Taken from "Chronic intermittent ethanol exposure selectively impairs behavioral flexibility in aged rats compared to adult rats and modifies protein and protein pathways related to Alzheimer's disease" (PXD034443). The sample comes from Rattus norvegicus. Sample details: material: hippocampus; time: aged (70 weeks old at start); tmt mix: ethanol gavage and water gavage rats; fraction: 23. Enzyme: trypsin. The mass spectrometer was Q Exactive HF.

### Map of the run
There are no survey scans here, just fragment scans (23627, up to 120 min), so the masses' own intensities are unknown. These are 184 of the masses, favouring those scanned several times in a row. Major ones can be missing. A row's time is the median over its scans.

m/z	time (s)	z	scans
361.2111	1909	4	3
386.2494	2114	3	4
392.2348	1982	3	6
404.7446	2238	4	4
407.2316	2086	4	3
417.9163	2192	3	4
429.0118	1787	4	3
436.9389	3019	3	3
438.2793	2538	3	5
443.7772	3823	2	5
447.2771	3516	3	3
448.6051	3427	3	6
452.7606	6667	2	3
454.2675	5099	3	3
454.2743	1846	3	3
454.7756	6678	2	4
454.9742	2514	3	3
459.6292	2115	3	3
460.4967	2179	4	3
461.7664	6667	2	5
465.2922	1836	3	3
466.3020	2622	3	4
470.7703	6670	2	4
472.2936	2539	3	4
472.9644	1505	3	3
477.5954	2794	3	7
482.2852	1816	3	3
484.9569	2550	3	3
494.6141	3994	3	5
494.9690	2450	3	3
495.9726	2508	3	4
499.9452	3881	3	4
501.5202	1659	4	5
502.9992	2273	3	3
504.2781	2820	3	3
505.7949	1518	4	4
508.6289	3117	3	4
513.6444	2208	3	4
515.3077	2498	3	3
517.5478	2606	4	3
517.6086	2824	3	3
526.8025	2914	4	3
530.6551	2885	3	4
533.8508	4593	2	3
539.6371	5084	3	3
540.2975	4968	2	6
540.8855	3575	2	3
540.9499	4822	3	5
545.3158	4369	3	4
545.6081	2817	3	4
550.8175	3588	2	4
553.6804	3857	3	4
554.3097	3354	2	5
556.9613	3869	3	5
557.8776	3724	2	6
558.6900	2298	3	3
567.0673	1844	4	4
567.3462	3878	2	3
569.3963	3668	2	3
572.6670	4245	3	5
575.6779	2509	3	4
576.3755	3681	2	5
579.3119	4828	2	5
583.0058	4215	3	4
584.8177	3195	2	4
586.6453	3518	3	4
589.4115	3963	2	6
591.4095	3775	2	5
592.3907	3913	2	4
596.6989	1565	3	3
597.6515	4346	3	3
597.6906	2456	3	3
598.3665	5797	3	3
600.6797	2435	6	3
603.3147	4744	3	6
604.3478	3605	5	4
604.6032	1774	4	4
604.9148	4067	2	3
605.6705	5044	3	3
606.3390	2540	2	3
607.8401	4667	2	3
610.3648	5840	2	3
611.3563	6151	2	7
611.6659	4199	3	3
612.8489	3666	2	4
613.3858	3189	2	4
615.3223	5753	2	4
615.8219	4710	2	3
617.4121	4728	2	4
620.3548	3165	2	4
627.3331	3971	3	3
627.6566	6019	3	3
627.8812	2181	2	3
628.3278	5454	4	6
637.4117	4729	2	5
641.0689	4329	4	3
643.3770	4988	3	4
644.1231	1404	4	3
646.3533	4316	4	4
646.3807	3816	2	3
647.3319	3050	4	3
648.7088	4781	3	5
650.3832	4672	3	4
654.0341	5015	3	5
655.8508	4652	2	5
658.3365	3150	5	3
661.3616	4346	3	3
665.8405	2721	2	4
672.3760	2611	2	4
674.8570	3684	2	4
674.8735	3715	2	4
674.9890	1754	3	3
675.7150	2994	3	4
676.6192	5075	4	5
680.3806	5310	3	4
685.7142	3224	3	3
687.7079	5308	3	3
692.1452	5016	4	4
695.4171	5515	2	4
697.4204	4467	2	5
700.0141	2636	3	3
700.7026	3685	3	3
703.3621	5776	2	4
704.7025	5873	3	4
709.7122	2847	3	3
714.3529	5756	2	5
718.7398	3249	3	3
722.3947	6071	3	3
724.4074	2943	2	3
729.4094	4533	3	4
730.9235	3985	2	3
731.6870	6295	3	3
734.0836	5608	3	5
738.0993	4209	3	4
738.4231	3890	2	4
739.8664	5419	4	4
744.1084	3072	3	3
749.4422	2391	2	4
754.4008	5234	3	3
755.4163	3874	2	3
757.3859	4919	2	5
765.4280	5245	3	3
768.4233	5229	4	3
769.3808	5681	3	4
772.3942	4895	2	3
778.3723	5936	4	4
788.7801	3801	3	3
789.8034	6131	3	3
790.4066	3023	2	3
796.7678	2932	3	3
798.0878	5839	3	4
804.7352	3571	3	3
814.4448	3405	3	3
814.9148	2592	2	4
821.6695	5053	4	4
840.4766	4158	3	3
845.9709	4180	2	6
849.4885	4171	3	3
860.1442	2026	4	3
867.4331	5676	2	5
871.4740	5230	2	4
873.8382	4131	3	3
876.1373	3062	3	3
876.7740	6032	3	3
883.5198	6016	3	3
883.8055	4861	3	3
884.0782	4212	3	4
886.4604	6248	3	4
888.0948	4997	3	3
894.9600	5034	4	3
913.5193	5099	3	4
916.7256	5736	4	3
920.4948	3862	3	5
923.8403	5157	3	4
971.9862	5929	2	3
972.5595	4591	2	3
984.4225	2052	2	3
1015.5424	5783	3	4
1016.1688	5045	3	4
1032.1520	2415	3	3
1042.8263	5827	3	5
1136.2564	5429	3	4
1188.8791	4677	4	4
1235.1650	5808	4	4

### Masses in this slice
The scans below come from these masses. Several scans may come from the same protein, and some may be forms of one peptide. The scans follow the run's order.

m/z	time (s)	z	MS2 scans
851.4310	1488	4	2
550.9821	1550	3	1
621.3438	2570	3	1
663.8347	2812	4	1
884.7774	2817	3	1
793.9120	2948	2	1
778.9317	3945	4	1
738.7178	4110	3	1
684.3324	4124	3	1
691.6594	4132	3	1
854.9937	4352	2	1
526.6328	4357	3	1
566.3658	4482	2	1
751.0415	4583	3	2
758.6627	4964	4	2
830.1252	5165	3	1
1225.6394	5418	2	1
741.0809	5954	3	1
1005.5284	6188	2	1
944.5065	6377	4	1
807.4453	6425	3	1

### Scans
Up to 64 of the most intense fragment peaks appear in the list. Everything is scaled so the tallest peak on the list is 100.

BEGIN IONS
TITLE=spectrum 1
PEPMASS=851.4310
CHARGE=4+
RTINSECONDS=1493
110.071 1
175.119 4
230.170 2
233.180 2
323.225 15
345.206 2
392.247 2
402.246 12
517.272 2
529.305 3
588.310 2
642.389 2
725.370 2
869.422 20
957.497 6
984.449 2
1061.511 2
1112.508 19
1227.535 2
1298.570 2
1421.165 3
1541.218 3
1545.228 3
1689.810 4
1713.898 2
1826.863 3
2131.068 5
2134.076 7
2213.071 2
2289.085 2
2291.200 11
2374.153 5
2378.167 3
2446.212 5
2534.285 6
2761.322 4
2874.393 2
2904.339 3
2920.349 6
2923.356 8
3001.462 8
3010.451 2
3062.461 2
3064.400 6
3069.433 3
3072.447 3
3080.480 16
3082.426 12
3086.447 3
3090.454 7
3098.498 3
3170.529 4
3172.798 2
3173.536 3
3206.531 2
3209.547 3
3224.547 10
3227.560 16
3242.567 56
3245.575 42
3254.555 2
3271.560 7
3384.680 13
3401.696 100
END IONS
Peak identities:
m/z 110.071: imm. H
m/z 175.119: y1
m/z 1061.511: y10-NH3
m/z 3010.451: b23-H2O
m/z 3098.498: b24-NH3
Hits:
  [TMTpro]-VTIPRPHQIRC[Carbamidomethyl]NC[Carbamidomethyl]VEC[Carbamidomethyl]VSSSEVDSLR (0.15)
  [TMTpro]-NMFDGDRTESC[Trioxidation]LVSGMQVLLALLEPRR (0.10)
More than one peptide fits the precursor and some of the fragments.

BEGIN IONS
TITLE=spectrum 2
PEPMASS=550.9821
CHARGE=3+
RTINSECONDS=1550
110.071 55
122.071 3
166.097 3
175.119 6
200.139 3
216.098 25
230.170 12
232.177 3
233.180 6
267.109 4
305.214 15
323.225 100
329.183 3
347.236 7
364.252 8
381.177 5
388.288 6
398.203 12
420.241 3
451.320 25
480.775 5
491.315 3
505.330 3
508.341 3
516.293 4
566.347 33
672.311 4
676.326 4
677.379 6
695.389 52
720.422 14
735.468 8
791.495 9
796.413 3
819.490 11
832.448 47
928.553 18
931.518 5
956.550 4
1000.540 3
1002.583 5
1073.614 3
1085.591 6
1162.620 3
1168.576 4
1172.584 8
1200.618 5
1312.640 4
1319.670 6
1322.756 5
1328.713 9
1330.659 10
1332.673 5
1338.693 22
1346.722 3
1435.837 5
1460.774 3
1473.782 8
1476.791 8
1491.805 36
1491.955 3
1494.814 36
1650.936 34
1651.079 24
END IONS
Peak identities:
m/z 110.071: imm. H
m/z 305.214: intact tag
m/z 451.320: y1
m/z 566.347: y2
m/z 677.379: y3-H2O
m/z 695.389: y3
m/z 720.422: b4
m/z 791.495: a5
m/z 819.490: b5
m/z 832.448: y4
m/z 928.553: a6
m/z 931.518: y5
m/z 956.550: b6
m/z 1000.540: y6-H2O
m/z 1085.591: b7
m/z 1200.618: b8
m/z 1650.936: prec
Hits:
  [TMTpro]-TNLSVHEDK[TMTpro] (0.99)
From: Kinesin-1 heavy chain (Kif5b, Q2PQA9) (or a close relative)

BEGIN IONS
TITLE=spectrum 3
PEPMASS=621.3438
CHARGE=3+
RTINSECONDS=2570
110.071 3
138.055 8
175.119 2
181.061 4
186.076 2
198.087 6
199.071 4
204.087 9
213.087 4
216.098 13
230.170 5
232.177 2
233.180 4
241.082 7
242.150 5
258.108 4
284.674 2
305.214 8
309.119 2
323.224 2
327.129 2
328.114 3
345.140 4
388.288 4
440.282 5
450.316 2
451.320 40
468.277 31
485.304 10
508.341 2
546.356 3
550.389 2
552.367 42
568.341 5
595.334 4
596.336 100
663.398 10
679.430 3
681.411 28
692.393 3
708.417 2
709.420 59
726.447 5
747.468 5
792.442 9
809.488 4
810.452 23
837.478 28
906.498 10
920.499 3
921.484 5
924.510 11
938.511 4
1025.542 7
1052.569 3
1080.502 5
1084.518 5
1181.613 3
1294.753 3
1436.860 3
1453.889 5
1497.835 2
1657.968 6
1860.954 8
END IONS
Peak identities:
m/z 198.087: QS-H2O internal
m/z 216.098: QS internal
m/z 242.150: QL internal
m/z 258.108: QE internal
m/z 305.214: intact tag
m/z 327.129: SQE-H2O internal
m/z 345.140: SQE internal
m/z 440.282: a1
m/z 451.320: y1
m/z 468.277: b1
m/z 552.367: y2
m/z 568.341: a2
m/z 596.336: b2
m/z 663.398: y3-H2O
m/z 681.411: y3
m/z 692.393: b3-NH3
m/z 709.420: b3
m/z 792.442: y4-H2O
m/z 809.488: a4
m/z 810.452: y4
m/z 837.478: b4
m/z 906.498: b5-H2O
m/z 920.499: y5-H2O
m/z 921.484: y5-NH3
m/z 924.510: b5
m/z 938.511: y5
m/z 1025.542: y6
m/z 1052.569: b6
m/z 1181.613: b7
Hits:
  [TMTpro]-YQLQSQEETK[TMTpro] (0.99)
From: Neuron navigator 1 (Nav1, D4A5I4)

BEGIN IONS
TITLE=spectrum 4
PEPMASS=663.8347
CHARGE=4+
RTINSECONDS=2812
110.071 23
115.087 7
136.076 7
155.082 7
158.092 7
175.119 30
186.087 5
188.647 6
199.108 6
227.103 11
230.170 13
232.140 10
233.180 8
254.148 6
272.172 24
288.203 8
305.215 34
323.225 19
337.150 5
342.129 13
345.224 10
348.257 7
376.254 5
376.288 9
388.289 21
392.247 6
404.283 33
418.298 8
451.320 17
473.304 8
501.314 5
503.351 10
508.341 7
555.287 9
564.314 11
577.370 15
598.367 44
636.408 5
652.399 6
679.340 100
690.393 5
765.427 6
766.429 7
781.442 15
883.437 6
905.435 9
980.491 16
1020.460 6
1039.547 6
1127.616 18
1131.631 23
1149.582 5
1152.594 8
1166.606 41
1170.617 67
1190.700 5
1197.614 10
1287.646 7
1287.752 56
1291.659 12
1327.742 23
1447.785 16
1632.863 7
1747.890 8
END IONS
Peak identities:
m/z 158.092: y1-NH3
m/z 175.119: y1
m/z 232.140: y2
m/z 254.148: PGV internal
m/z 305.215: intact tag
m/z 342.129: DPE internal
m/z 345.224: y3
m/z 376.288: a1
m/z 404.283: b1
m/z 501.314: y5
m/z 564.314: b2
m/z 598.367: y6
m/z 679.340: b3
m/z 690.393: PC[Carbamidomethyl]K[TMTpro] internal
m/z 905.435: b5
m/z 1020.460: b6
m/z 1190.700: y8
m/z 1287.752: y9
m/z 1447.785: y10
m/z 1632.863: y12
m/z 1747.890: y13
Hits:
  [TMTpro]-VC[Carbamidomethyl]DPEDGQC[Carbamidomethyl]PC[Carbamidomethyl]K[TMTpro]PGVIGR (0.99)
From: Cadherin EGF LAG seven-pass G-type receptor 2 (Celsr2, A6HV01)

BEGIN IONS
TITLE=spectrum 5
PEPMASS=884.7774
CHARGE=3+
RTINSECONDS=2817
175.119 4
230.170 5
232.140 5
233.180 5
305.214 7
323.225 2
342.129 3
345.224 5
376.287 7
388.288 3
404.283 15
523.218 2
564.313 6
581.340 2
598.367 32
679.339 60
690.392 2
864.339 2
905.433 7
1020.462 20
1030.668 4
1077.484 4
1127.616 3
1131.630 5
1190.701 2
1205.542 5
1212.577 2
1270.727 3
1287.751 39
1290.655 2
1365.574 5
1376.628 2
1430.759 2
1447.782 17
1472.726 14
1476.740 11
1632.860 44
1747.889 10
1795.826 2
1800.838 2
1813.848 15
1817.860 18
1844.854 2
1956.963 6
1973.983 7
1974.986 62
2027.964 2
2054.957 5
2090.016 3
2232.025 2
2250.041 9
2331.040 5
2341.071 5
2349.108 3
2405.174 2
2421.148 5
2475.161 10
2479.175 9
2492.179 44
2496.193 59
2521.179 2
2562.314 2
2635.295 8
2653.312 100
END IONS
The same neutral mass as scan 4, at another charge and at about the same time. The peaks in common include that scan's y2, y3, y6, y8, y9, y10, y12 and y13.
Peak identities:
m/z 175.119: y1
m/z 232.140: y2
m/z 305.214: intact tag
m/z 342.129: DPE internal
m/z 345.224: y3
m/z 376.287: a1
m/z 404.283: b1
m/z 564.313: b2
m/z 581.340: y6-NH3
m/z 598.367: y6
m/z 679.339: b3
m/z 690.392: PC[Carbamidomethyl]K[TMTpro] internal
m/z 905.433: b5
m/z 1020.462: b6
m/z 1030.668: y7
m/z 1077.484: b7
m/z 1190.701: y8
m/z 1205.542: b8
m/z 1270.727: y9-NH3
m/z 1287.751: y9
m/z 1365.574: b9
m/z 1430.759: y10-NH3
m/z 1447.782: y10
m/z 1632.860: y12
m/z 1747.889: y13
m/z 1956.963: y15-NH3
m/z 1973.983: y15
m/z 2054.957: b12
m/z 2232.025: y17-NH3
Hits:
  [TMTpro]-VC[Carbamidomethyl]DPEDGQC[Carbamidomethyl]PC[Carbamidomethyl]K[TMTpro]PGVIGR (0.99)
From: Cadherin EGF LAG seven-pass G-type receptor 2 (Celsr2, A6HV01)

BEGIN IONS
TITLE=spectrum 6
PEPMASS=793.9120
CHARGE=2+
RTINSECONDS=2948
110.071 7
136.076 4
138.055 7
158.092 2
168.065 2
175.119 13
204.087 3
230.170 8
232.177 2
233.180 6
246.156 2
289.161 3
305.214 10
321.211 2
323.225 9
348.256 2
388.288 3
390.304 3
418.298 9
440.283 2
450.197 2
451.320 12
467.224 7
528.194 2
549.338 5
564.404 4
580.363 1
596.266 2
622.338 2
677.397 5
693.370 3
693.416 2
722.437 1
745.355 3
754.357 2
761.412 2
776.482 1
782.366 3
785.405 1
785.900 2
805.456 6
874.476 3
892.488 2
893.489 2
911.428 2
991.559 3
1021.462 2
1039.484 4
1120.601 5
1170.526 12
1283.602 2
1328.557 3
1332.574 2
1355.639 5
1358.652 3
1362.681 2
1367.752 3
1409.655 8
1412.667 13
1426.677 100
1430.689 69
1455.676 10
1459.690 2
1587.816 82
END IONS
Peak identities:
m/z 136.076: imm. Y
m/z 158.092: y1-NH3
m/z 175.119: y1
m/z 305.214: intact tag
m/z 390.304: a1
m/z 418.298: b1
m/z 450.197: y3-NH3
m/z 467.224: y3
m/z 549.338: b2
m/z 596.266: y4
m/z 677.397: b3
m/z 782.366: y6
m/z 785.405: prec-NH3++
m/z 785.900: prec-NH3++ iso1
m/z 805.456: b4
m/z 874.476: b5-H2O
m/z 892.488: b5
m/z 991.559: b6
m/z 1021.462: y8-NH3
m/z 1120.601: b7
Hits:
  [TMTpro]-LMQQSVEYER (0.99)
From: T-complex 11 like 1 (Tcp11l1, A0A8I5ZPS2)

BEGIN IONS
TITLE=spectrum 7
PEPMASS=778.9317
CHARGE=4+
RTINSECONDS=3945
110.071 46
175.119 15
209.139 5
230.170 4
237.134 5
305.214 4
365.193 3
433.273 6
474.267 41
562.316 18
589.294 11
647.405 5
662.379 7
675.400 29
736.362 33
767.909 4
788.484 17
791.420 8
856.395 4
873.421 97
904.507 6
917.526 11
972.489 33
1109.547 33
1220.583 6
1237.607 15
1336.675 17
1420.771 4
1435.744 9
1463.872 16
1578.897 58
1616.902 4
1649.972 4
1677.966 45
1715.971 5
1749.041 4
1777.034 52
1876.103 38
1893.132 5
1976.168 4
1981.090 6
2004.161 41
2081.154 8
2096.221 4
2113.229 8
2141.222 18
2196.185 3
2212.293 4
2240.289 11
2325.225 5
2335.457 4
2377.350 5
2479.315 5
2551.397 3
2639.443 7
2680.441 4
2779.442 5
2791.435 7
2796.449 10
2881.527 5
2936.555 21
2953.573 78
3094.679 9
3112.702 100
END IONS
Peak identities:
m/z 110.071: imm. H
m/z 175.119: y1
m/z 209.139: HV-CO internal
m/z 237.134: HV internal
m/z 305.214: intact tag
m/z 365.193: VQH internal
m/z 433.273: b1
m/z 474.267: y4
m/z 562.316: b2
m/z 589.294: y5
m/z 647.405: a3
m/z 662.379: NK[TMTpro]D internal
m/z 675.400: b3
m/z 736.362: y6
m/z 767.909: y13++
m/z 788.484: b4
m/z 791.420: ENK[TMTpro]D internal
m/z 856.395: y7-NH3
m/z 873.421: y7
m/z 917.526: b5
m/z 972.489: y8
m/z 1109.547: y9
m/z 1220.583: y10-NH3
m/z 1237.607: y10
m/z 1336.675: y11
m/z 1435.744: y12
m/z 1463.872: b7
m/z 1578.897: b8
m/z 1649.972: a9
m/z 1677.966: b9
m/z 1749.041: a10
m/z 1777.034: b10
m/z 1876.103: b11
m/z 1976.168: a12
m/z 2004.161: b12
m/z 2113.229: a13
m/z 2141.222: b13
m/z 2196.185: y16
m/z 2212.293: a14
m/z 2240.289: b14
m/z 2325.225: y17
m/z 2377.350: b15
m/z 2551.397: y19
m/z 2639.443: b17
m/z 2680.441: y20
m/z 3112.702: prec
Hits:
  [TMTpro]-QEILENK[TMTpro]DVVVQHVHFDGLER (0.99)
From: Sorting and assembly machinery component 50 homolog (Samm50, Q6AXV4)

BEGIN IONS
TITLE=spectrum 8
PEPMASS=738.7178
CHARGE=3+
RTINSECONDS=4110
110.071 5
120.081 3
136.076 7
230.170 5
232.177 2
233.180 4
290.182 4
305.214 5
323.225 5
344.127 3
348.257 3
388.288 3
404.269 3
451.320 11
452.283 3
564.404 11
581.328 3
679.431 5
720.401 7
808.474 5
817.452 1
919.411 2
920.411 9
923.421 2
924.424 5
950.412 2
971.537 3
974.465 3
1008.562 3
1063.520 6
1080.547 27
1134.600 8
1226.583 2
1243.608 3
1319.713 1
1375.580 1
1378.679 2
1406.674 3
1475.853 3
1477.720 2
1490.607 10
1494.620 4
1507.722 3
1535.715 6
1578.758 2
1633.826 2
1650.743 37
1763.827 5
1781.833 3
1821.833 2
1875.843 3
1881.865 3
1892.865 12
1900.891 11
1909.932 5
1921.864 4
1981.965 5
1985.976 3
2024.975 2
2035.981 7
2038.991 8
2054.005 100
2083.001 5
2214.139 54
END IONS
Peak identities:
m/z 120.081: imm. F
m/z 136.076: imm. Y
m/z 305.214: intact tag
m/z 344.127: PMD internal
m/z 451.320: y1
m/z 452.283: b1
m/z 564.404: y2
m/z 581.328: b2
m/z 679.431: y3
m/z 720.401: b3-NH3
m/z 808.474: y4
m/z 817.452: b4-NH3
m/z 971.537: y5
m/z 1063.520: b6-NH3
m/z 1080.547: b6
m/z 1134.600: y6
m/z 1226.583: b7-NH3
m/z 1243.608: b7
m/z 1378.679: a8
m/z 1406.674: b8
m/z 1477.720: y9
m/z 1507.722: a9
m/z 1535.715: b9
m/z 1633.826: y10
m/z 1650.743: b10
m/z 1763.827: b11
m/z 2214.139: prec
Hits:
  [TMTpro]-FERPMDYYEDLK[TMTpro] (0.99)
From: Nectin-3 (Nectin3, A6IQW8)

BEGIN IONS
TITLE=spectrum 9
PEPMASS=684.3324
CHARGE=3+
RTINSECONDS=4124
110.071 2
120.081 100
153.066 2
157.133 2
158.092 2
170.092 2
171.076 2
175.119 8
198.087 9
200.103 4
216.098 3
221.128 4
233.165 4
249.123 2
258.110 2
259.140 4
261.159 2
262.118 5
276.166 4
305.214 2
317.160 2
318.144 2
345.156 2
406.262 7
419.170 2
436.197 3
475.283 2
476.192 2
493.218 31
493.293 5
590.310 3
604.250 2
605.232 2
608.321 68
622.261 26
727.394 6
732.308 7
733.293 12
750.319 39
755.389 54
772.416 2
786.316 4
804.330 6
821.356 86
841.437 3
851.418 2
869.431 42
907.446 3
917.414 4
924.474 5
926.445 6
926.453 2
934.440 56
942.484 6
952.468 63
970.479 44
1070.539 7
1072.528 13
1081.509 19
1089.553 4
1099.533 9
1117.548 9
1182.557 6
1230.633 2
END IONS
Peak identities:
m/z 120.081: imm. F
m/z 158.092: y1-NH3
m/z 175.119: y1
m/z 198.087: NT-H2O internal
m/z 200.103: AQ internal
m/z 216.098: NT internal
m/z 221.128: TF-CO internal
m/z 233.165: FL-CO internal
m/z 249.123: TF internal
m/z 258.110: QE internal
m/z 259.140: y2-NH3
m/z 261.159: FL internal
m/z 262.118: FN internal
m/z 276.166: y2
m/z 305.214: intact tag
m/z 406.262: b1
m/z 419.170: y3-NH3
m/z 436.197: y3
m/z 475.283: b2-H2O
m/z 476.192: y4-NH3
m/z 493.218: y4
m/z 493.293: b2
m/z 590.310: b3-H2O
m/z 604.250: y5-H2O
m/z 605.232: y5-NH3
m/z 608.321: b3
m/z 622.261: y5
m/z 727.394: a4
m/z 732.308: y6-H2O
m/z 733.293: y6-NH3
m/z 750.319: y6
m/z 755.389: b4
m/z 804.330: y7-NH3
m/z 821.356: y7
m/z 841.437: a5
m/z 851.418: b5-H2O
m/z 869.431: b5
m/z 917.414: y8-NH3
m/z 934.440: y8
m/z 942.484: a6
m/z 952.468: b6-H2O
m/z 970.479: b6
m/z 1081.509: y9
m/z 1089.553: a7
m/z 1099.533: b7-H2O
m/z 1117.548: b7
m/z 1182.557: y10
m/z 1230.633: b8
Hits:
  [TMTpro]-TSDFNTFLAQEGC[Carbamidomethyl]TR (0.99)
From: Cysteine and histidine-rich domain-containing protein 1 (Chordc1, D4A4T9)

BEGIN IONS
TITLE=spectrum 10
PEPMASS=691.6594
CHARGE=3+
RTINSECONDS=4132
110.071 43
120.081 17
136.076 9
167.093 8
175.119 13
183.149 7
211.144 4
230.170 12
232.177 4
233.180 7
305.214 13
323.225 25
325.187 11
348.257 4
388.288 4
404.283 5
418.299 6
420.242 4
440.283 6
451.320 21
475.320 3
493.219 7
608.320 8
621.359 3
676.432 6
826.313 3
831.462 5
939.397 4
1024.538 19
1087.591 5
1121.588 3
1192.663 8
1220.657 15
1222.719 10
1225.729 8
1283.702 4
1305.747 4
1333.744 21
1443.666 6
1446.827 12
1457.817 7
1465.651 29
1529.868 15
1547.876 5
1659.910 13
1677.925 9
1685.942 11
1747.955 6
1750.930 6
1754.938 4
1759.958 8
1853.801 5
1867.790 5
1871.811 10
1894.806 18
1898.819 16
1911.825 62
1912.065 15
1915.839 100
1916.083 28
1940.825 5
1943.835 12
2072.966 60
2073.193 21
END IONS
Peak identities: -
Hits: no confident match

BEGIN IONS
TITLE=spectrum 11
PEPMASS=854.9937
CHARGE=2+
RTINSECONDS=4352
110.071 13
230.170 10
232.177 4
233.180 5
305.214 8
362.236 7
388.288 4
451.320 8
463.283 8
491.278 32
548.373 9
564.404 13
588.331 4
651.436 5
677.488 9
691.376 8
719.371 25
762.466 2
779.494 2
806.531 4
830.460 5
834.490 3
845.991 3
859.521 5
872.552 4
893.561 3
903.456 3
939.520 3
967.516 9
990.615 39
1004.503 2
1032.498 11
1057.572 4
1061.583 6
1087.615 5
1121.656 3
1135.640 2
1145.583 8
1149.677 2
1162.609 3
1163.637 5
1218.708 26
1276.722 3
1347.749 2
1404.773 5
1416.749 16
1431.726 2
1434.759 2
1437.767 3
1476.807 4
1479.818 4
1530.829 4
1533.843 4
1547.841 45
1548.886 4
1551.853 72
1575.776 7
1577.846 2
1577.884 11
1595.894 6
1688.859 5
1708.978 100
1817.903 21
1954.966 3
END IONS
Peak identities:
m/z 305.214: intact tag
m/z 362.236: b1
m/z 463.283: a2
m/z 491.278: b2
m/z 564.404: y2
m/z 588.331: b3
m/z 677.488: y3
m/z 691.376: a4
m/z 719.371: b4
m/z 762.466: SELK[TMTpro] internal
m/z 806.531: y4
m/z 845.991: prec-H2O++
m/z 859.521: PSELK[TMTpro] internal
m/z 893.561: y5
m/z 903.456: b6
m/z 990.615: y6
m/z 1004.503: a7
m/z 1032.498: b7
m/z 1121.656: y7
m/z 1145.583: b8
m/z 1218.708: y8
m/z 1347.749: y9
m/z 1577.884: b9
m/z 1708.978: prec
Hits:
  [TMTpro]-GEPMPSELK[TMTpro]L (0.99)
From: Glyoxylate reductase/hydroxypyruvate reductase (Grhpr, A0A8J8XIM5)

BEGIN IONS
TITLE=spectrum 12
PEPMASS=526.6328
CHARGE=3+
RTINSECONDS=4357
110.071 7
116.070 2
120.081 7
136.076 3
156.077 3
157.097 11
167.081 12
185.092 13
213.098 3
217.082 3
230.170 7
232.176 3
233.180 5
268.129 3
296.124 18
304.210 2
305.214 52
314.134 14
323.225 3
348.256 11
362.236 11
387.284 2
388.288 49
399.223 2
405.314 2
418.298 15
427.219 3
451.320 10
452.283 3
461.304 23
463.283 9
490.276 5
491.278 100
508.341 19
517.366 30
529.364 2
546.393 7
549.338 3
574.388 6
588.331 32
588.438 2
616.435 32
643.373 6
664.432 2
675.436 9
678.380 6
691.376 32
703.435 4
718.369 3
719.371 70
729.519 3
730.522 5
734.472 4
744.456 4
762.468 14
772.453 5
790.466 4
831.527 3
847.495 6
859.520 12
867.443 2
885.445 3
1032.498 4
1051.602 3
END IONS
Peak identities: -
Hits: no peptide assigned

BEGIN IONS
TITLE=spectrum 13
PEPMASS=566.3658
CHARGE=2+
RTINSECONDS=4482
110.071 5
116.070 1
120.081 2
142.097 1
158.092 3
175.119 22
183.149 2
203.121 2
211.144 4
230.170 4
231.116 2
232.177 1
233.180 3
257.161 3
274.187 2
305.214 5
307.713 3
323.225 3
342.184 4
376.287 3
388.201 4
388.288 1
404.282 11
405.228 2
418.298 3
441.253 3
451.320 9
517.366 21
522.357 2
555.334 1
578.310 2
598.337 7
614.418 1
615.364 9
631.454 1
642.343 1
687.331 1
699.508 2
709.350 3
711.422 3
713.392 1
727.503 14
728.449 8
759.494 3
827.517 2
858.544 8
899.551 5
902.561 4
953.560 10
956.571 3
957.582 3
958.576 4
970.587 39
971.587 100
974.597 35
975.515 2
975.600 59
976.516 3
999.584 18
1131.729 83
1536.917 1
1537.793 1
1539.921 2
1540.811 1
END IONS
Peak identities:
m/z 158.092: y1-NH3
m/z 175.119: y1
m/z 257.161: y2-NH3
m/z 274.187: y2
m/z 305.214: intact tag
m/z 342.184: PIM internal
m/z 376.287: a1
m/z 388.201: y3-NH3
m/z 404.282: b1
m/z 405.228: y3
m/z 441.253: PIMV internal
m/z 517.366: b2
m/z 598.337: y5-NH3
m/z 614.418: b3
m/z 615.364: y5
m/z 699.508: a4
m/z 711.422: y6-NH3
m/z 727.503: b4
m/z 728.449: y6
m/z 858.544: b5
m/z 1131.729: prec
Hits:
  [TMTpro]-VLPIMVR (0.99)
From: Ral GTPase-activating protein subunit alpha-1 (Ralgapa1, O55007)

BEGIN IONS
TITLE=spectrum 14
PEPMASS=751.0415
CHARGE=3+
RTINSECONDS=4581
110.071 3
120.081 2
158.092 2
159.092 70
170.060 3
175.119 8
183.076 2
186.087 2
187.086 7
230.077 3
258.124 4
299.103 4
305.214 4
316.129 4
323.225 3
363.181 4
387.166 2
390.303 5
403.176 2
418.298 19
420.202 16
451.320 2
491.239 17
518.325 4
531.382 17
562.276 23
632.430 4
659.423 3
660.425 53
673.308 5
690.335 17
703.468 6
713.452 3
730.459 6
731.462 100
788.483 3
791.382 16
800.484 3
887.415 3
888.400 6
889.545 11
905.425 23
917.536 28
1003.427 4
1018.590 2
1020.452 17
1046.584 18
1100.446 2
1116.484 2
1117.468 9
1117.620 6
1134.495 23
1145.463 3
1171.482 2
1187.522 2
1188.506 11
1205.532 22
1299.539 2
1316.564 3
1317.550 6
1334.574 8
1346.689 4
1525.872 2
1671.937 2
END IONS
Peak identities:
m/z 158.092: y1-NH3
m/z 159.092: imm. W
m/z 175.119: y1
m/z 186.087: AN internal
m/z 230.077: ND internal
m/z 258.124: AW internal
m/z 305.214: intact tag
m/z 316.129: WE internal
m/z 363.181: y3
m/z 387.166: EAW internal
m/z 390.303: a1
m/z 403.176: y4-NH3
m/z 418.298: b1
m/z 420.202: y4
m/z 491.239: y5
m/z 531.382: b2
m/z 562.276: y6
m/z 632.430: a3
m/z 660.425: b3
m/z 673.308: y7-NH3
m/z 690.335: y7
m/z 703.468: a4
m/z 713.452: b4-H2O
m/z 731.462: b4
m/z 791.382: y8
m/z 887.415: y9-H2O
m/z 888.400: y9-NH3
m/z 889.545: a5
m/z 905.425: y9
m/z 917.536: b5
m/z 1003.427: y10-NH3
m/z 1018.590: a6
m/z 1020.452: y10
m/z 1046.584: b6
m/z 1116.484: y11-H2O
m/z 1117.468: y11-NH3
m/z 1117.620: b7
m/z 1134.495: y11
m/z 1187.522: y12-H2O
m/z 1188.506: y12-NH3
m/z 1205.532: y12
m/z 1316.564: y13-H2O
m/z 1317.550: y13-NH3
m/z 1334.574: y13
m/z 1346.689: b9
Hits:
  [TMTpro]-ILEAWEANDNTQAAGGMR (0.99)
From: Protein phosphatase 6, regulatory subunit 2 (Ppp6r2, A0A0G2JV49)

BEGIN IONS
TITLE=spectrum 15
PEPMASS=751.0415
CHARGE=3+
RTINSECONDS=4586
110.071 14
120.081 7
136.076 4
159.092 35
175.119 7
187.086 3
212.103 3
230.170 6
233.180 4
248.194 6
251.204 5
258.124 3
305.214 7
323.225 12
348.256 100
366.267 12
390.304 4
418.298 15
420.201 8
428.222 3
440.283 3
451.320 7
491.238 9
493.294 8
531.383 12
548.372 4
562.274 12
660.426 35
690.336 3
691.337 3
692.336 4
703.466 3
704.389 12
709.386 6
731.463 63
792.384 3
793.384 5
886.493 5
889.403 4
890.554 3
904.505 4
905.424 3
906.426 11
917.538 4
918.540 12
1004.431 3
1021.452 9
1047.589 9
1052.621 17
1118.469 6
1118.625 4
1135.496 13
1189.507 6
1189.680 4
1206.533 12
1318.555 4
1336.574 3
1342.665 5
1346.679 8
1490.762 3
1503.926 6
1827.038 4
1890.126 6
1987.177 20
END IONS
Same precursor as scan 14 and at about the same time. The peaks in common include scan 14's b5, b9, y1, y4, y5, y6, y7 and y9.
Peak identities:
m/z 159.092: imm. W
m/z 175.119: y1
m/z 305.214: intact tag
m/z 390.304: a1
m/z 418.298: b1
m/z 420.201: y4
m/z 491.238: y5
m/z 531.383: b2
m/z 562.274: y6
m/z 660.426: b3
m/z 690.336: y7
m/z 703.466: a4
m/z 731.463: b4
m/z 905.424: y9
m/z 917.538: b5
m/z 1346.679: b9
Hits:
  [TMTpro]-ILEAWEANDNTQAAGGMR (0.99)
From: Protein phosphatase 6, regulatory subunit 2 (Ppp6r2, A0A0G2JV49)

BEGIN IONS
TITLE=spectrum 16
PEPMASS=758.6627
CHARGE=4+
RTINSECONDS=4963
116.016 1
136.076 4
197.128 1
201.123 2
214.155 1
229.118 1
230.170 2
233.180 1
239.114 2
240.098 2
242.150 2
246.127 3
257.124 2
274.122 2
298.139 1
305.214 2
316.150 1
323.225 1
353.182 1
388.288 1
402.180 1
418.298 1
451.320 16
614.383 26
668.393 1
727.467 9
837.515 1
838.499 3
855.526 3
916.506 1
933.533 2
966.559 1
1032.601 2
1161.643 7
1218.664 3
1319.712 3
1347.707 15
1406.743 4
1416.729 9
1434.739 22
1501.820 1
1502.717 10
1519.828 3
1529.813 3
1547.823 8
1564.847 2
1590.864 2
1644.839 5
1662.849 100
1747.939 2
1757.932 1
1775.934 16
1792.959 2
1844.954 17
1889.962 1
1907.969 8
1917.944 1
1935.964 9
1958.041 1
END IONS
Peak identities:
m/z 136.076: imm. Y
m/z 201.123: SL internal
m/z 214.155: LQ-CO internal
m/z 229.118: EV internal
m/z 242.150: LQ internal
m/z 246.127: LC[Carbamidomethyl]-CO internal
m/z 257.124: QQ internal
m/z 274.122: LC[Carbamidomethyl] internal
m/z 298.139: SLD-H2O internal
m/z 305.214: intact tag
m/z 316.150: SLD internal
m/z 402.180: C[Carbamidomethyl]LQ internal
m/z 418.298: b1
m/z 451.320: y1
m/z 614.383: y2
m/z 727.467: y3
m/z 837.515: y4-H2O
m/z 838.499: y4-NH3
m/z 855.526: y4
m/z 916.506: b5-NH3
m/z 933.533: b5
m/z 966.559: y5-NH3
m/z 1032.601: b6
m/z 1161.643: b7
m/z 1218.664: b8
m/z 1319.712: a9
m/z 1347.707: b9
m/z 1406.743: a10
m/z 1416.729: b10-H2O
m/z 1434.739: b10
m/z 1519.828: a11
m/z 1529.813: b11-H2O
m/z 1547.823: b11
m/z 1644.839: b12-H2O
m/z 1662.849: b12
m/z 1747.939: a13
m/z 1757.932: b13-H2O
m/z 1775.934: b13
m/z 1907.969: a14
m/z 1917.944: b14-H2O
m/z 1935.964: b14
Hits:
  [TMTpro]-ITREEVEGESLDLC[Carbamidomethyl]LQQLYK[TMTpro] (0.99)
From: Protein phosphatase 1E (Ppm1e, Q80Z30)

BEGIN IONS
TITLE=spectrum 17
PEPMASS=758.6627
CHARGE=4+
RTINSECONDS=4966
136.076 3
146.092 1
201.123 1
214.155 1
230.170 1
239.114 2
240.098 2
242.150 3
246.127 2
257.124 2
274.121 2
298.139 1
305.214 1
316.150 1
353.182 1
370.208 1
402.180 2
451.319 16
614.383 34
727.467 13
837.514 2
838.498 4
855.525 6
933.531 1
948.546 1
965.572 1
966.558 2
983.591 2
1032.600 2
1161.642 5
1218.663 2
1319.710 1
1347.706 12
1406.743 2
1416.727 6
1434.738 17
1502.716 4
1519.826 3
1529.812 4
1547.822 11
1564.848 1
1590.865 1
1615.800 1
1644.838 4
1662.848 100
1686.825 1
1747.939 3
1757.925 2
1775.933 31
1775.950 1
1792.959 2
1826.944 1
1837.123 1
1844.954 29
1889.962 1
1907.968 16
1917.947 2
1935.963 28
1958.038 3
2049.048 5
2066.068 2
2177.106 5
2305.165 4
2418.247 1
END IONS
The same precursor as scan 16 and at about the same time. The peaks in common include scan 16's b11, b12, b13, b14, y1, y2, y3 and y4.
Peak identities:
m/z 136.076: imm. Y
m/z 201.123: SL internal
m/z 214.155: LQ-CO internal
m/z 242.150: LQ internal
m/z 246.127: LC[Carbamidomethyl]-CO internal
m/z 257.124: QQ internal
m/z 274.121: LC[Carbamidomethyl] internal
m/z 298.139: SLD-H2O internal
m/z 305.214: intact tag
m/z 316.150: SLD internal
m/z 370.208: LQQ internal
m/z 402.180: C[Carbamidomethyl]LQ internal
m/z 451.319: y1
m/z 614.383: y2
m/z 727.467: y3
m/z 837.514: y4-H2O
m/z 838.498: y4-NH3
m/z 855.525: y4
m/z 933.531: b5
m/z 966.558: y5-NH3
m/z 983.591: y5
m/z 1032.600: b6
m/z 1161.642: b7
m/z 1218.663: b8
m/z 1319.710: a9
m/z 1347.706: b9
m/z 1406.743: a10
m/z 1416.727: b10-H2O
m/z 1434.738: b10
m/z 1519.826: a11
m/z 1529.812: b11-H2O
m/z 1547.822: b11
m/z 1644.838: b12-H2O
m/z 1662.848: b12
m/z 1747.939: a13
m/z 1757.925: b13-H2O
m/z 1775.933: b13
m/z 1907.968: a14
m/z 1917.947: b14-H2O
m/z 1935.963: b14
m/z 2049.048: b15
m/z 2177.106: b16
m/z 2305.165: b17
m/z 2418.247: b18
Hits:
  [TMTpro]-ITREEVEGESLDLC[Carbamidomethyl]LQQLYK[TMTpro] (0.99)
From: Protein phosphatase 1E (Ppm1e, Q80Z30)

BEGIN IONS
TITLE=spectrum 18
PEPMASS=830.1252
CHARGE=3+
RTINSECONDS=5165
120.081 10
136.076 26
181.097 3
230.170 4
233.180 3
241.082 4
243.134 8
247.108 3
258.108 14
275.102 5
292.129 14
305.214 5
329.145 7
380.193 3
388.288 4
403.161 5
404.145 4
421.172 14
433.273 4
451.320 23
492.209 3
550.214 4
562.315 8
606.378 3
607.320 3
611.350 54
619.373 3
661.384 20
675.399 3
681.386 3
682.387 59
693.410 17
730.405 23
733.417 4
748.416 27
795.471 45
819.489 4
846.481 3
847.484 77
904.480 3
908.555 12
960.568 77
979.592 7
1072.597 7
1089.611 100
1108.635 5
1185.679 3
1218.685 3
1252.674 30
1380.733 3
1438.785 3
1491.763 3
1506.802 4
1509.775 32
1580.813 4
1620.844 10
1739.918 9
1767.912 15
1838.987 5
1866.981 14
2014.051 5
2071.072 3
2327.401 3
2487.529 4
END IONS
Peak identities:
m/z 136.076: imm. Y
m/z 243.134: IE internal
m/z 258.108: QE internal
m/z 292.129: YQ internal
m/z 305.214: intact tag
m/z 329.145: QEA internal
m/z 403.161: EYQ-H2O internal
m/z 421.172: EYQ internal
m/z 433.273: b1
m/z 451.320: y1
m/z 492.209: YQEA internal
m/z 550.214: EYQE internal
m/z 562.315: b2
m/z 611.350: y2
m/z 661.384: b3
m/z 682.387: y3
m/z 730.405: b4-H2O
m/z 748.416: b4
m/z 795.471: y4
m/z 819.489: a5
m/z 847.484: b5
m/z 908.555: y5
m/z 960.568: b6
m/z 979.592: y6
m/z 1089.611: b7
m/z 1108.635: y7
m/z 1218.685: y8-H2O
m/z 1252.674: b8
m/z 1380.733: b9
m/z 1491.763: b10-H2O
m/z 1509.775: b10
m/z 1580.813: b11
Hits:
  [TMTpro]-QEVSVIEYQEAILAC[Carbamidomethyl]K[TMTpro] (0.99)
From: Junctional adhesion molecule B (Jam2, Q3MHC0)

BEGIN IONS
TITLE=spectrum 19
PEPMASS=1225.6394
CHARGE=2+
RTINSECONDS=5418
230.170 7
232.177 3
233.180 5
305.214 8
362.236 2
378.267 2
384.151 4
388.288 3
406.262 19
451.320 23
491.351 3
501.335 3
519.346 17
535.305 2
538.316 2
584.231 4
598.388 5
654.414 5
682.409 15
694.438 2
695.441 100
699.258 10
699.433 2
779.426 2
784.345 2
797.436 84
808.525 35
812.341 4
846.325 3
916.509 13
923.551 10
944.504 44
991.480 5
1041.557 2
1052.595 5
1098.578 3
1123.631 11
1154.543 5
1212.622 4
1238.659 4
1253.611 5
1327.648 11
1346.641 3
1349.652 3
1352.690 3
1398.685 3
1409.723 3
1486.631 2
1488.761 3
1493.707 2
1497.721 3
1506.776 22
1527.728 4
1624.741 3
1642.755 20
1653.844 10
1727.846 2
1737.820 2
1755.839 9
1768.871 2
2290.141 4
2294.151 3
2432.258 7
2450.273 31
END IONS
Peak identities:
m/z 305.214: intact tag
m/z 378.267: a1
m/z 384.151: PGND internal
m/z 406.262: b1
m/z 451.320: y1
m/z 491.351: a2
m/z 501.335: b2-H2O
m/z 519.346: b2
m/z 584.231: PGNDAE internal
m/z 598.388: y2
m/z 654.414: a3
m/z 682.409: b3
m/z 695.441: y3
m/z 779.426: b4-H2O
m/z 797.436: b4
m/z 808.525: y4
m/z 916.509: a5
m/z 923.551: y5
m/z 944.504: b5
m/z 1041.557: b6
m/z 1052.595: y6
m/z 1098.578: b7
m/z 1123.631: y7
m/z 1212.622: b8
m/z 1238.659: y8
m/z 1327.648: b9
m/z 1352.690: y9
m/z 1398.685: b10
m/z 1409.723: y10
m/z 1488.761: y11-H2O
m/z 1506.776: y11
m/z 1527.728: b11
m/z 1624.741: b12-H2O
m/z 1642.755: b12
m/z 1653.844: y12
m/z 1727.846: a13
m/z 1737.820: b13-H2O
m/z 1755.839: b13
m/z 1768.871: y13
m/z 2450.273: prec
Hits:
  [TMTpro]-TLYDFPGNDAEDLPFK[TMTpro] (0.99)
From: Crk-like protein (Crkl, Q5U2U2)

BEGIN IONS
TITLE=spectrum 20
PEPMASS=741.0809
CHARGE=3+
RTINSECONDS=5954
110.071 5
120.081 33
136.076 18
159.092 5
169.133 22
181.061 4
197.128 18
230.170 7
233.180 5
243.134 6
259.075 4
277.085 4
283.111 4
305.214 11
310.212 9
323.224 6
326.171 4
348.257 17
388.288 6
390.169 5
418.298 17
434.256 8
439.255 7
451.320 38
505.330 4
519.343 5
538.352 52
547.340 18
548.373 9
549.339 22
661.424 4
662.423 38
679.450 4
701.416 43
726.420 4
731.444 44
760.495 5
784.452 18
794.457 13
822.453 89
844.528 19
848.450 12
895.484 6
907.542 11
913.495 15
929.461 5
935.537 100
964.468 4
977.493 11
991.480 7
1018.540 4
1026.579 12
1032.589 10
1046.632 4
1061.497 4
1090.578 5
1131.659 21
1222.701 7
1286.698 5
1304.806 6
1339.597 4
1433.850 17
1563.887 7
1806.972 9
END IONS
Peak identities:
m/z 136.076: imm. Y
m/z 169.133: PV-CO internal
m/z 197.128: PV internal
m/z 243.134: LE internal
m/z 259.075: EM[Oxidation]-H2O internal
m/z 277.085: EM[Oxidation] internal
m/z 305.214: intact tag
m/z 310.212: LPV internal
m/z 390.169: LEM[Oxidation] internal
m/z 418.298: b1
m/z 439.255: PVLE internal
m/z 451.320: y1
m/z 538.352: y2
m/z 549.339: b2
m/z 662.423: b3
m/z 701.416: y3
m/z 784.452: y4-CH4SO
m/z 794.457: a4
m/z 822.453: b4
m/z 848.450: y4
m/z 907.542: a5
m/z 913.495: y5-CH4SO
m/z 935.537: b5
m/z 977.493: y5
m/z 1026.579: y6-CH4SO
m/z 1032.589: b6
m/z 1090.578: y6
m/z 1131.659: b7
m/z 1222.701: y8-CH4SO
m/z 1286.698: y8
Hits:
  [TMTpro]-LMLC[Carbamidomethyl]LPVLEM[Oxidation]YSK[TMTpro] (0.99)
From: Exocyst complex component (Exoc6b, A0ABK0M2U2)

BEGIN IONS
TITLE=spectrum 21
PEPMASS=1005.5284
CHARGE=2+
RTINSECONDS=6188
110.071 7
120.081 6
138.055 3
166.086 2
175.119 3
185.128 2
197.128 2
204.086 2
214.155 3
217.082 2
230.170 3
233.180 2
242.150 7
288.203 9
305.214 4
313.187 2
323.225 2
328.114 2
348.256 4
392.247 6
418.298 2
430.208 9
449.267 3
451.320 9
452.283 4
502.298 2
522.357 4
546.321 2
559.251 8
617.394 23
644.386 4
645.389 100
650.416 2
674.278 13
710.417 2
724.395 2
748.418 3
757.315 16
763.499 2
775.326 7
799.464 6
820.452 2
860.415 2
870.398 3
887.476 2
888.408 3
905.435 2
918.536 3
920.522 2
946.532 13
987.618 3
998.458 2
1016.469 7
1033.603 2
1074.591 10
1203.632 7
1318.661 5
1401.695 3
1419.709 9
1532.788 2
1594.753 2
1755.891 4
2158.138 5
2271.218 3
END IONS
Peak identities:
m/z 120.081: imm. F
m/z 166.086: y1
m/z 185.128: LA internal
m/z 197.128: PV internal
m/z 214.155: LQ-CO internal
m/z 217.082: DT internal
m/z 242.150: LQ internal
m/z 305.214: intact tag
m/z 313.187: QLA internal
m/z 392.247: b1
m/z 430.208: PGFQ internal
m/z 449.267: b2
m/z 546.321: b3
m/z 559.251: PGFQE internal
m/z 617.394: a4
m/z 645.389: b4
m/z 674.278: PGFQED internal
m/z 799.464: b6
m/z 918.536: a7
m/z 946.532: b7
m/z 1074.591: b8
m/z 1203.632: b9
m/z 1318.661: b10
m/z 1401.695: b11-H2O
m/z 1419.709: b11
m/z 1532.788: b12
Hits:
  [TMTpro]-SGPVPGFQEDTLQLAF (0.99)
From: Exocyst complex component (Exoc6b, A0ABK0M2U2)

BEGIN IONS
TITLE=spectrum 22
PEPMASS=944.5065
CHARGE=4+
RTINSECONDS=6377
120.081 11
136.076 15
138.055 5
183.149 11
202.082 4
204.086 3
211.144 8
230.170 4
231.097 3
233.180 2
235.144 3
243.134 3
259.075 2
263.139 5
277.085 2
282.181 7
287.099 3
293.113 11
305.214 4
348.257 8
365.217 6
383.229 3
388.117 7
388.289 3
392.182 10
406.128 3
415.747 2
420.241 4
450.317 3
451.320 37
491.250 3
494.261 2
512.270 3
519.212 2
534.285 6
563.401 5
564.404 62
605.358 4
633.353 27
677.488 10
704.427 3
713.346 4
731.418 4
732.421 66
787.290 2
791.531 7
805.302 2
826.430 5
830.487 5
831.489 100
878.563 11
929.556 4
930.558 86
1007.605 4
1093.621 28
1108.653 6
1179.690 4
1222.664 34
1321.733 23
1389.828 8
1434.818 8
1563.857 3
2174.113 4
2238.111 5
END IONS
Peak identities:
m/z 120.081: imm. F
m/z 136.076: imm. Y
m/z 183.149: PL-CO internal
m/z 202.082: SN internal
m/z 211.144: PL internal
m/z 231.097: TE internal
m/z 235.144: VY-CO internal
m/z 243.134: LE internal
m/z 259.075: EM[Oxidation]-H2O internal
m/z 263.139: VY internal
m/z 277.085: EM[Oxidation] internal
m/z 282.181: PLA internal
m/z 287.099: DNG internal
m/z 293.113: YE internal
m/z 305.214: intact tag
m/z 383.229: PLAT internal
m/z 388.117: EEM[Oxidation]-H2O internal
m/z 392.182: VYE internal
m/z 406.128: EEM[Oxidation] internal
m/z 420.241: b1
m/z 451.320: y1
m/z 491.250: VVYE internal
m/z 512.270: PLATE internal
m/z 519.212: LEEM[Oxidation] internal
m/z 534.285: b2
m/z 564.404: y2
m/z 605.358: a3
m/z 633.353: b3
m/z 677.488: y3
m/z 704.427: a4
m/z 732.421: b4
m/z 791.531: y4
m/z 831.489: b5
m/z 878.563: y5
m/z 930.558: b6
m/z 1007.605: y6
m/z 1093.621: b7
m/z 1108.653: y7
m/z 1179.690: y8
m/z 1222.664: b8
m/z 1321.733: b9
m/z 1389.828: y10
m/z 1434.818: b10
m/z 1563.857: b11
Hits:
  [TMTpro]-DNVVVVYEVLEEM[Oxidation]LDNGFPLATESNILK[TMTpro] (0.99)
From: AP-3 complex subunit mu-2 (Ap3m2, P53678)

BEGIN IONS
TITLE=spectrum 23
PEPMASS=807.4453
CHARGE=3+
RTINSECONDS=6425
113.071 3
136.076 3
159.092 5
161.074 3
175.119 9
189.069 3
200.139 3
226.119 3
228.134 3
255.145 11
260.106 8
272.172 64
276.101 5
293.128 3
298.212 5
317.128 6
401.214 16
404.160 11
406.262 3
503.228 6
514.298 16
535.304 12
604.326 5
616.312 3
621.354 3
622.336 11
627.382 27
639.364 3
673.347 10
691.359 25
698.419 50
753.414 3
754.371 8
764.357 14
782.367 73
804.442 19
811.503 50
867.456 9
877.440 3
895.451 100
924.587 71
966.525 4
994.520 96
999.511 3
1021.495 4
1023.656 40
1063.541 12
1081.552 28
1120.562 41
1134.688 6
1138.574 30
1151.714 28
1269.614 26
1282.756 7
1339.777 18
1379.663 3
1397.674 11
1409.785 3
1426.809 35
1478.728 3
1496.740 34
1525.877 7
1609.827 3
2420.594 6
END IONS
Peak identities:
m/z 161.074: GM-CO internal
m/z 175.119: y1
m/z 189.069: GM internal
m/z 200.139: QV-CO internal
m/z 228.134: QV internal
m/z 255.145: y2-NH3
m/z 260.106: MQ internal
m/z 272.172: y2
m/z 276.101: SGM internal
m/z 298.212: LLA internal
m/z 317.128: GMQ internal
m/z 401.214: y3
m/z 404.160: SGMQ internal
m/z 406.262: b1
m/z 514.298: y4
m/z 535.304: b2
m/z 604.326: b3-H2O
m/z 622.336: b3
m/z 627.382: y5
m/z 698.419: y6
m/z 754.371: a4
m/z 764.357: b4-H2O
m/z 782.367: b4
m/z 811.503: y7
m/z 867.456: a5
m/z 877.440: b5-H2O
m/z 895.451: b5
m/z 924.587: y8
m/z 966.525: a6
m/z 994.520: b6
m/z 1023.656: y9
m/z 1063.541: b7-H2O
m/z 1081.552: b7
m/z 1120.562: b8-H2O
m/z 1134.688: y10-NH3
m/z 1138.574: b8
m/z 1151.714: y10
m/z 1269.614: b9
m/z 1282.756: y11
m/z 1339.777: y12
m/z 1379.663: b10-H2O
m/z 1397.674: b10
m/z 1409.785: y13-NH3
m/z 1426.809: y13
m/z 1478.728: b11-H2O
m/z 1496.740: b11
m/z 1525.877: y14
m/z 1609.827: b12
Hits:
  [TMTpro]-TESC[Carbamidomethyl]LVSGMQVLLALLEPR (0.99)
From: Protein phosphatase 6, regulatory subunit 2 (Ppp6r2, A0A0G2JV49)

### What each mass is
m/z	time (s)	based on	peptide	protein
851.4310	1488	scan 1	[TMTpro]-VTIPRPHQIRC[Carbamidomethyl]NC[Carbamidomethyl]VEC[Carbamidomethyl]VSSSEVDSLR (only a guess)	-
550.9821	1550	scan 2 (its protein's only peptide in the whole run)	[TMTpro]-TNLSVHEDK[TMTpro]	Kif5b (or a close relative) (rests on one peptide)
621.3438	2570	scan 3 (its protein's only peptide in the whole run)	[TMTpro]-YQLQSQEETK[TMTpro]	Nav1 (rests on one peptide)
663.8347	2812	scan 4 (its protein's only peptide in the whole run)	[TMTpro]-VC[Carbamidomethyl]DPEDGQC[Carbamidomethyl]PC[Carbamidomethyl]K[TMTpro]PGVIGR	Celsr2 (rests on one peptide)
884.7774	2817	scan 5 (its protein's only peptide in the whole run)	[TMTpro]-VC[Carbamidomethyl]DPEDGQC[Carbamidomethyl]PC[Carbamidomethyl]K[TMTpro]PGVIGR	Celsr2 (rests on one peptide)
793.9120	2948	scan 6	[TMTpro]-LMQQSVEYER	Tcp11l1
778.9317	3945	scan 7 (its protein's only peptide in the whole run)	[TMTpro]-QEILENK[TMTpro]DVVVQHVHFDGLER	Samm50 (rests on one peptide)
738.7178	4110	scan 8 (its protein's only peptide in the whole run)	[TMTpro]-FERPMDYYEDLK[TMTpro]	Nectin3 (rests on one peptide)
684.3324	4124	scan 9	[TMTpro]-TSDFNTFLAQEGC[Carbamidomethyl]TR	Chordc1
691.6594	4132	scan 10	unknown	-
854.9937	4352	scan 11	[TMTpro]-GEPMPSELK[TMTpro]L	Grhpr
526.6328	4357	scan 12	unknown	-
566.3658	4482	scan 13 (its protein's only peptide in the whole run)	[TMTpro]-VLPIMVR	Ralgapa1 (rests on one peptide)
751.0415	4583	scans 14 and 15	[TMTpro]-ILEAWEANDNTQAAGGMR	Ppp6r2
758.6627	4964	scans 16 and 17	[TMTpro]-ITREEVEGESLDLC[Carbamidomethyl]LQQLYK[TMTpro]	Ppm1e
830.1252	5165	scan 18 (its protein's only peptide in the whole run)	[TMTpro]-QEVSVIEYQEAILAC[Carbamidomethyl]K[TMTpro]	Jam2 (rests on one peptide)
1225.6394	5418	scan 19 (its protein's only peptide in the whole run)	[TMTpro]-TLYDFPGNDAEDLPFK[TMTpro]	Crkl (rests on one peptide)
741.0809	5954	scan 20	[TMTpro]-LMLC[Carbamidomethyl]LPVLEM[Oxidation]YSK[TMTpro]	Exoc6b
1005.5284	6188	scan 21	[TMTpro]-SGPVPGFQEDTLQLAF	Exoc6b
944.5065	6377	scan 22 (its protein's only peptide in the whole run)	[TMTpro]-DNVVVVYEVLEEM[Oxidation]LDNGFPLATESNILK[TMTpro]	Ap3m2 (rests on one peptide)
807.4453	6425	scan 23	[TMTpro]-TESC[Carbamidomethyl]LVSGMQVLLALLEPR	Ppp6r2

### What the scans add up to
- Scans 14, 15 and 23: 2 peptides of Protein phosphatase 6, regulatory subunit 2 (Ppp6r2, A0A0G2JV49). These scans cover residues 261-279 and 458-475 of its 949 residues.
- Scans 20 and 21: 2 peptides of Exocyst complex component (Exoc6b, A0ABK0M2U2). These scans cover residues 133-145 and 711-726 of its 814 residues.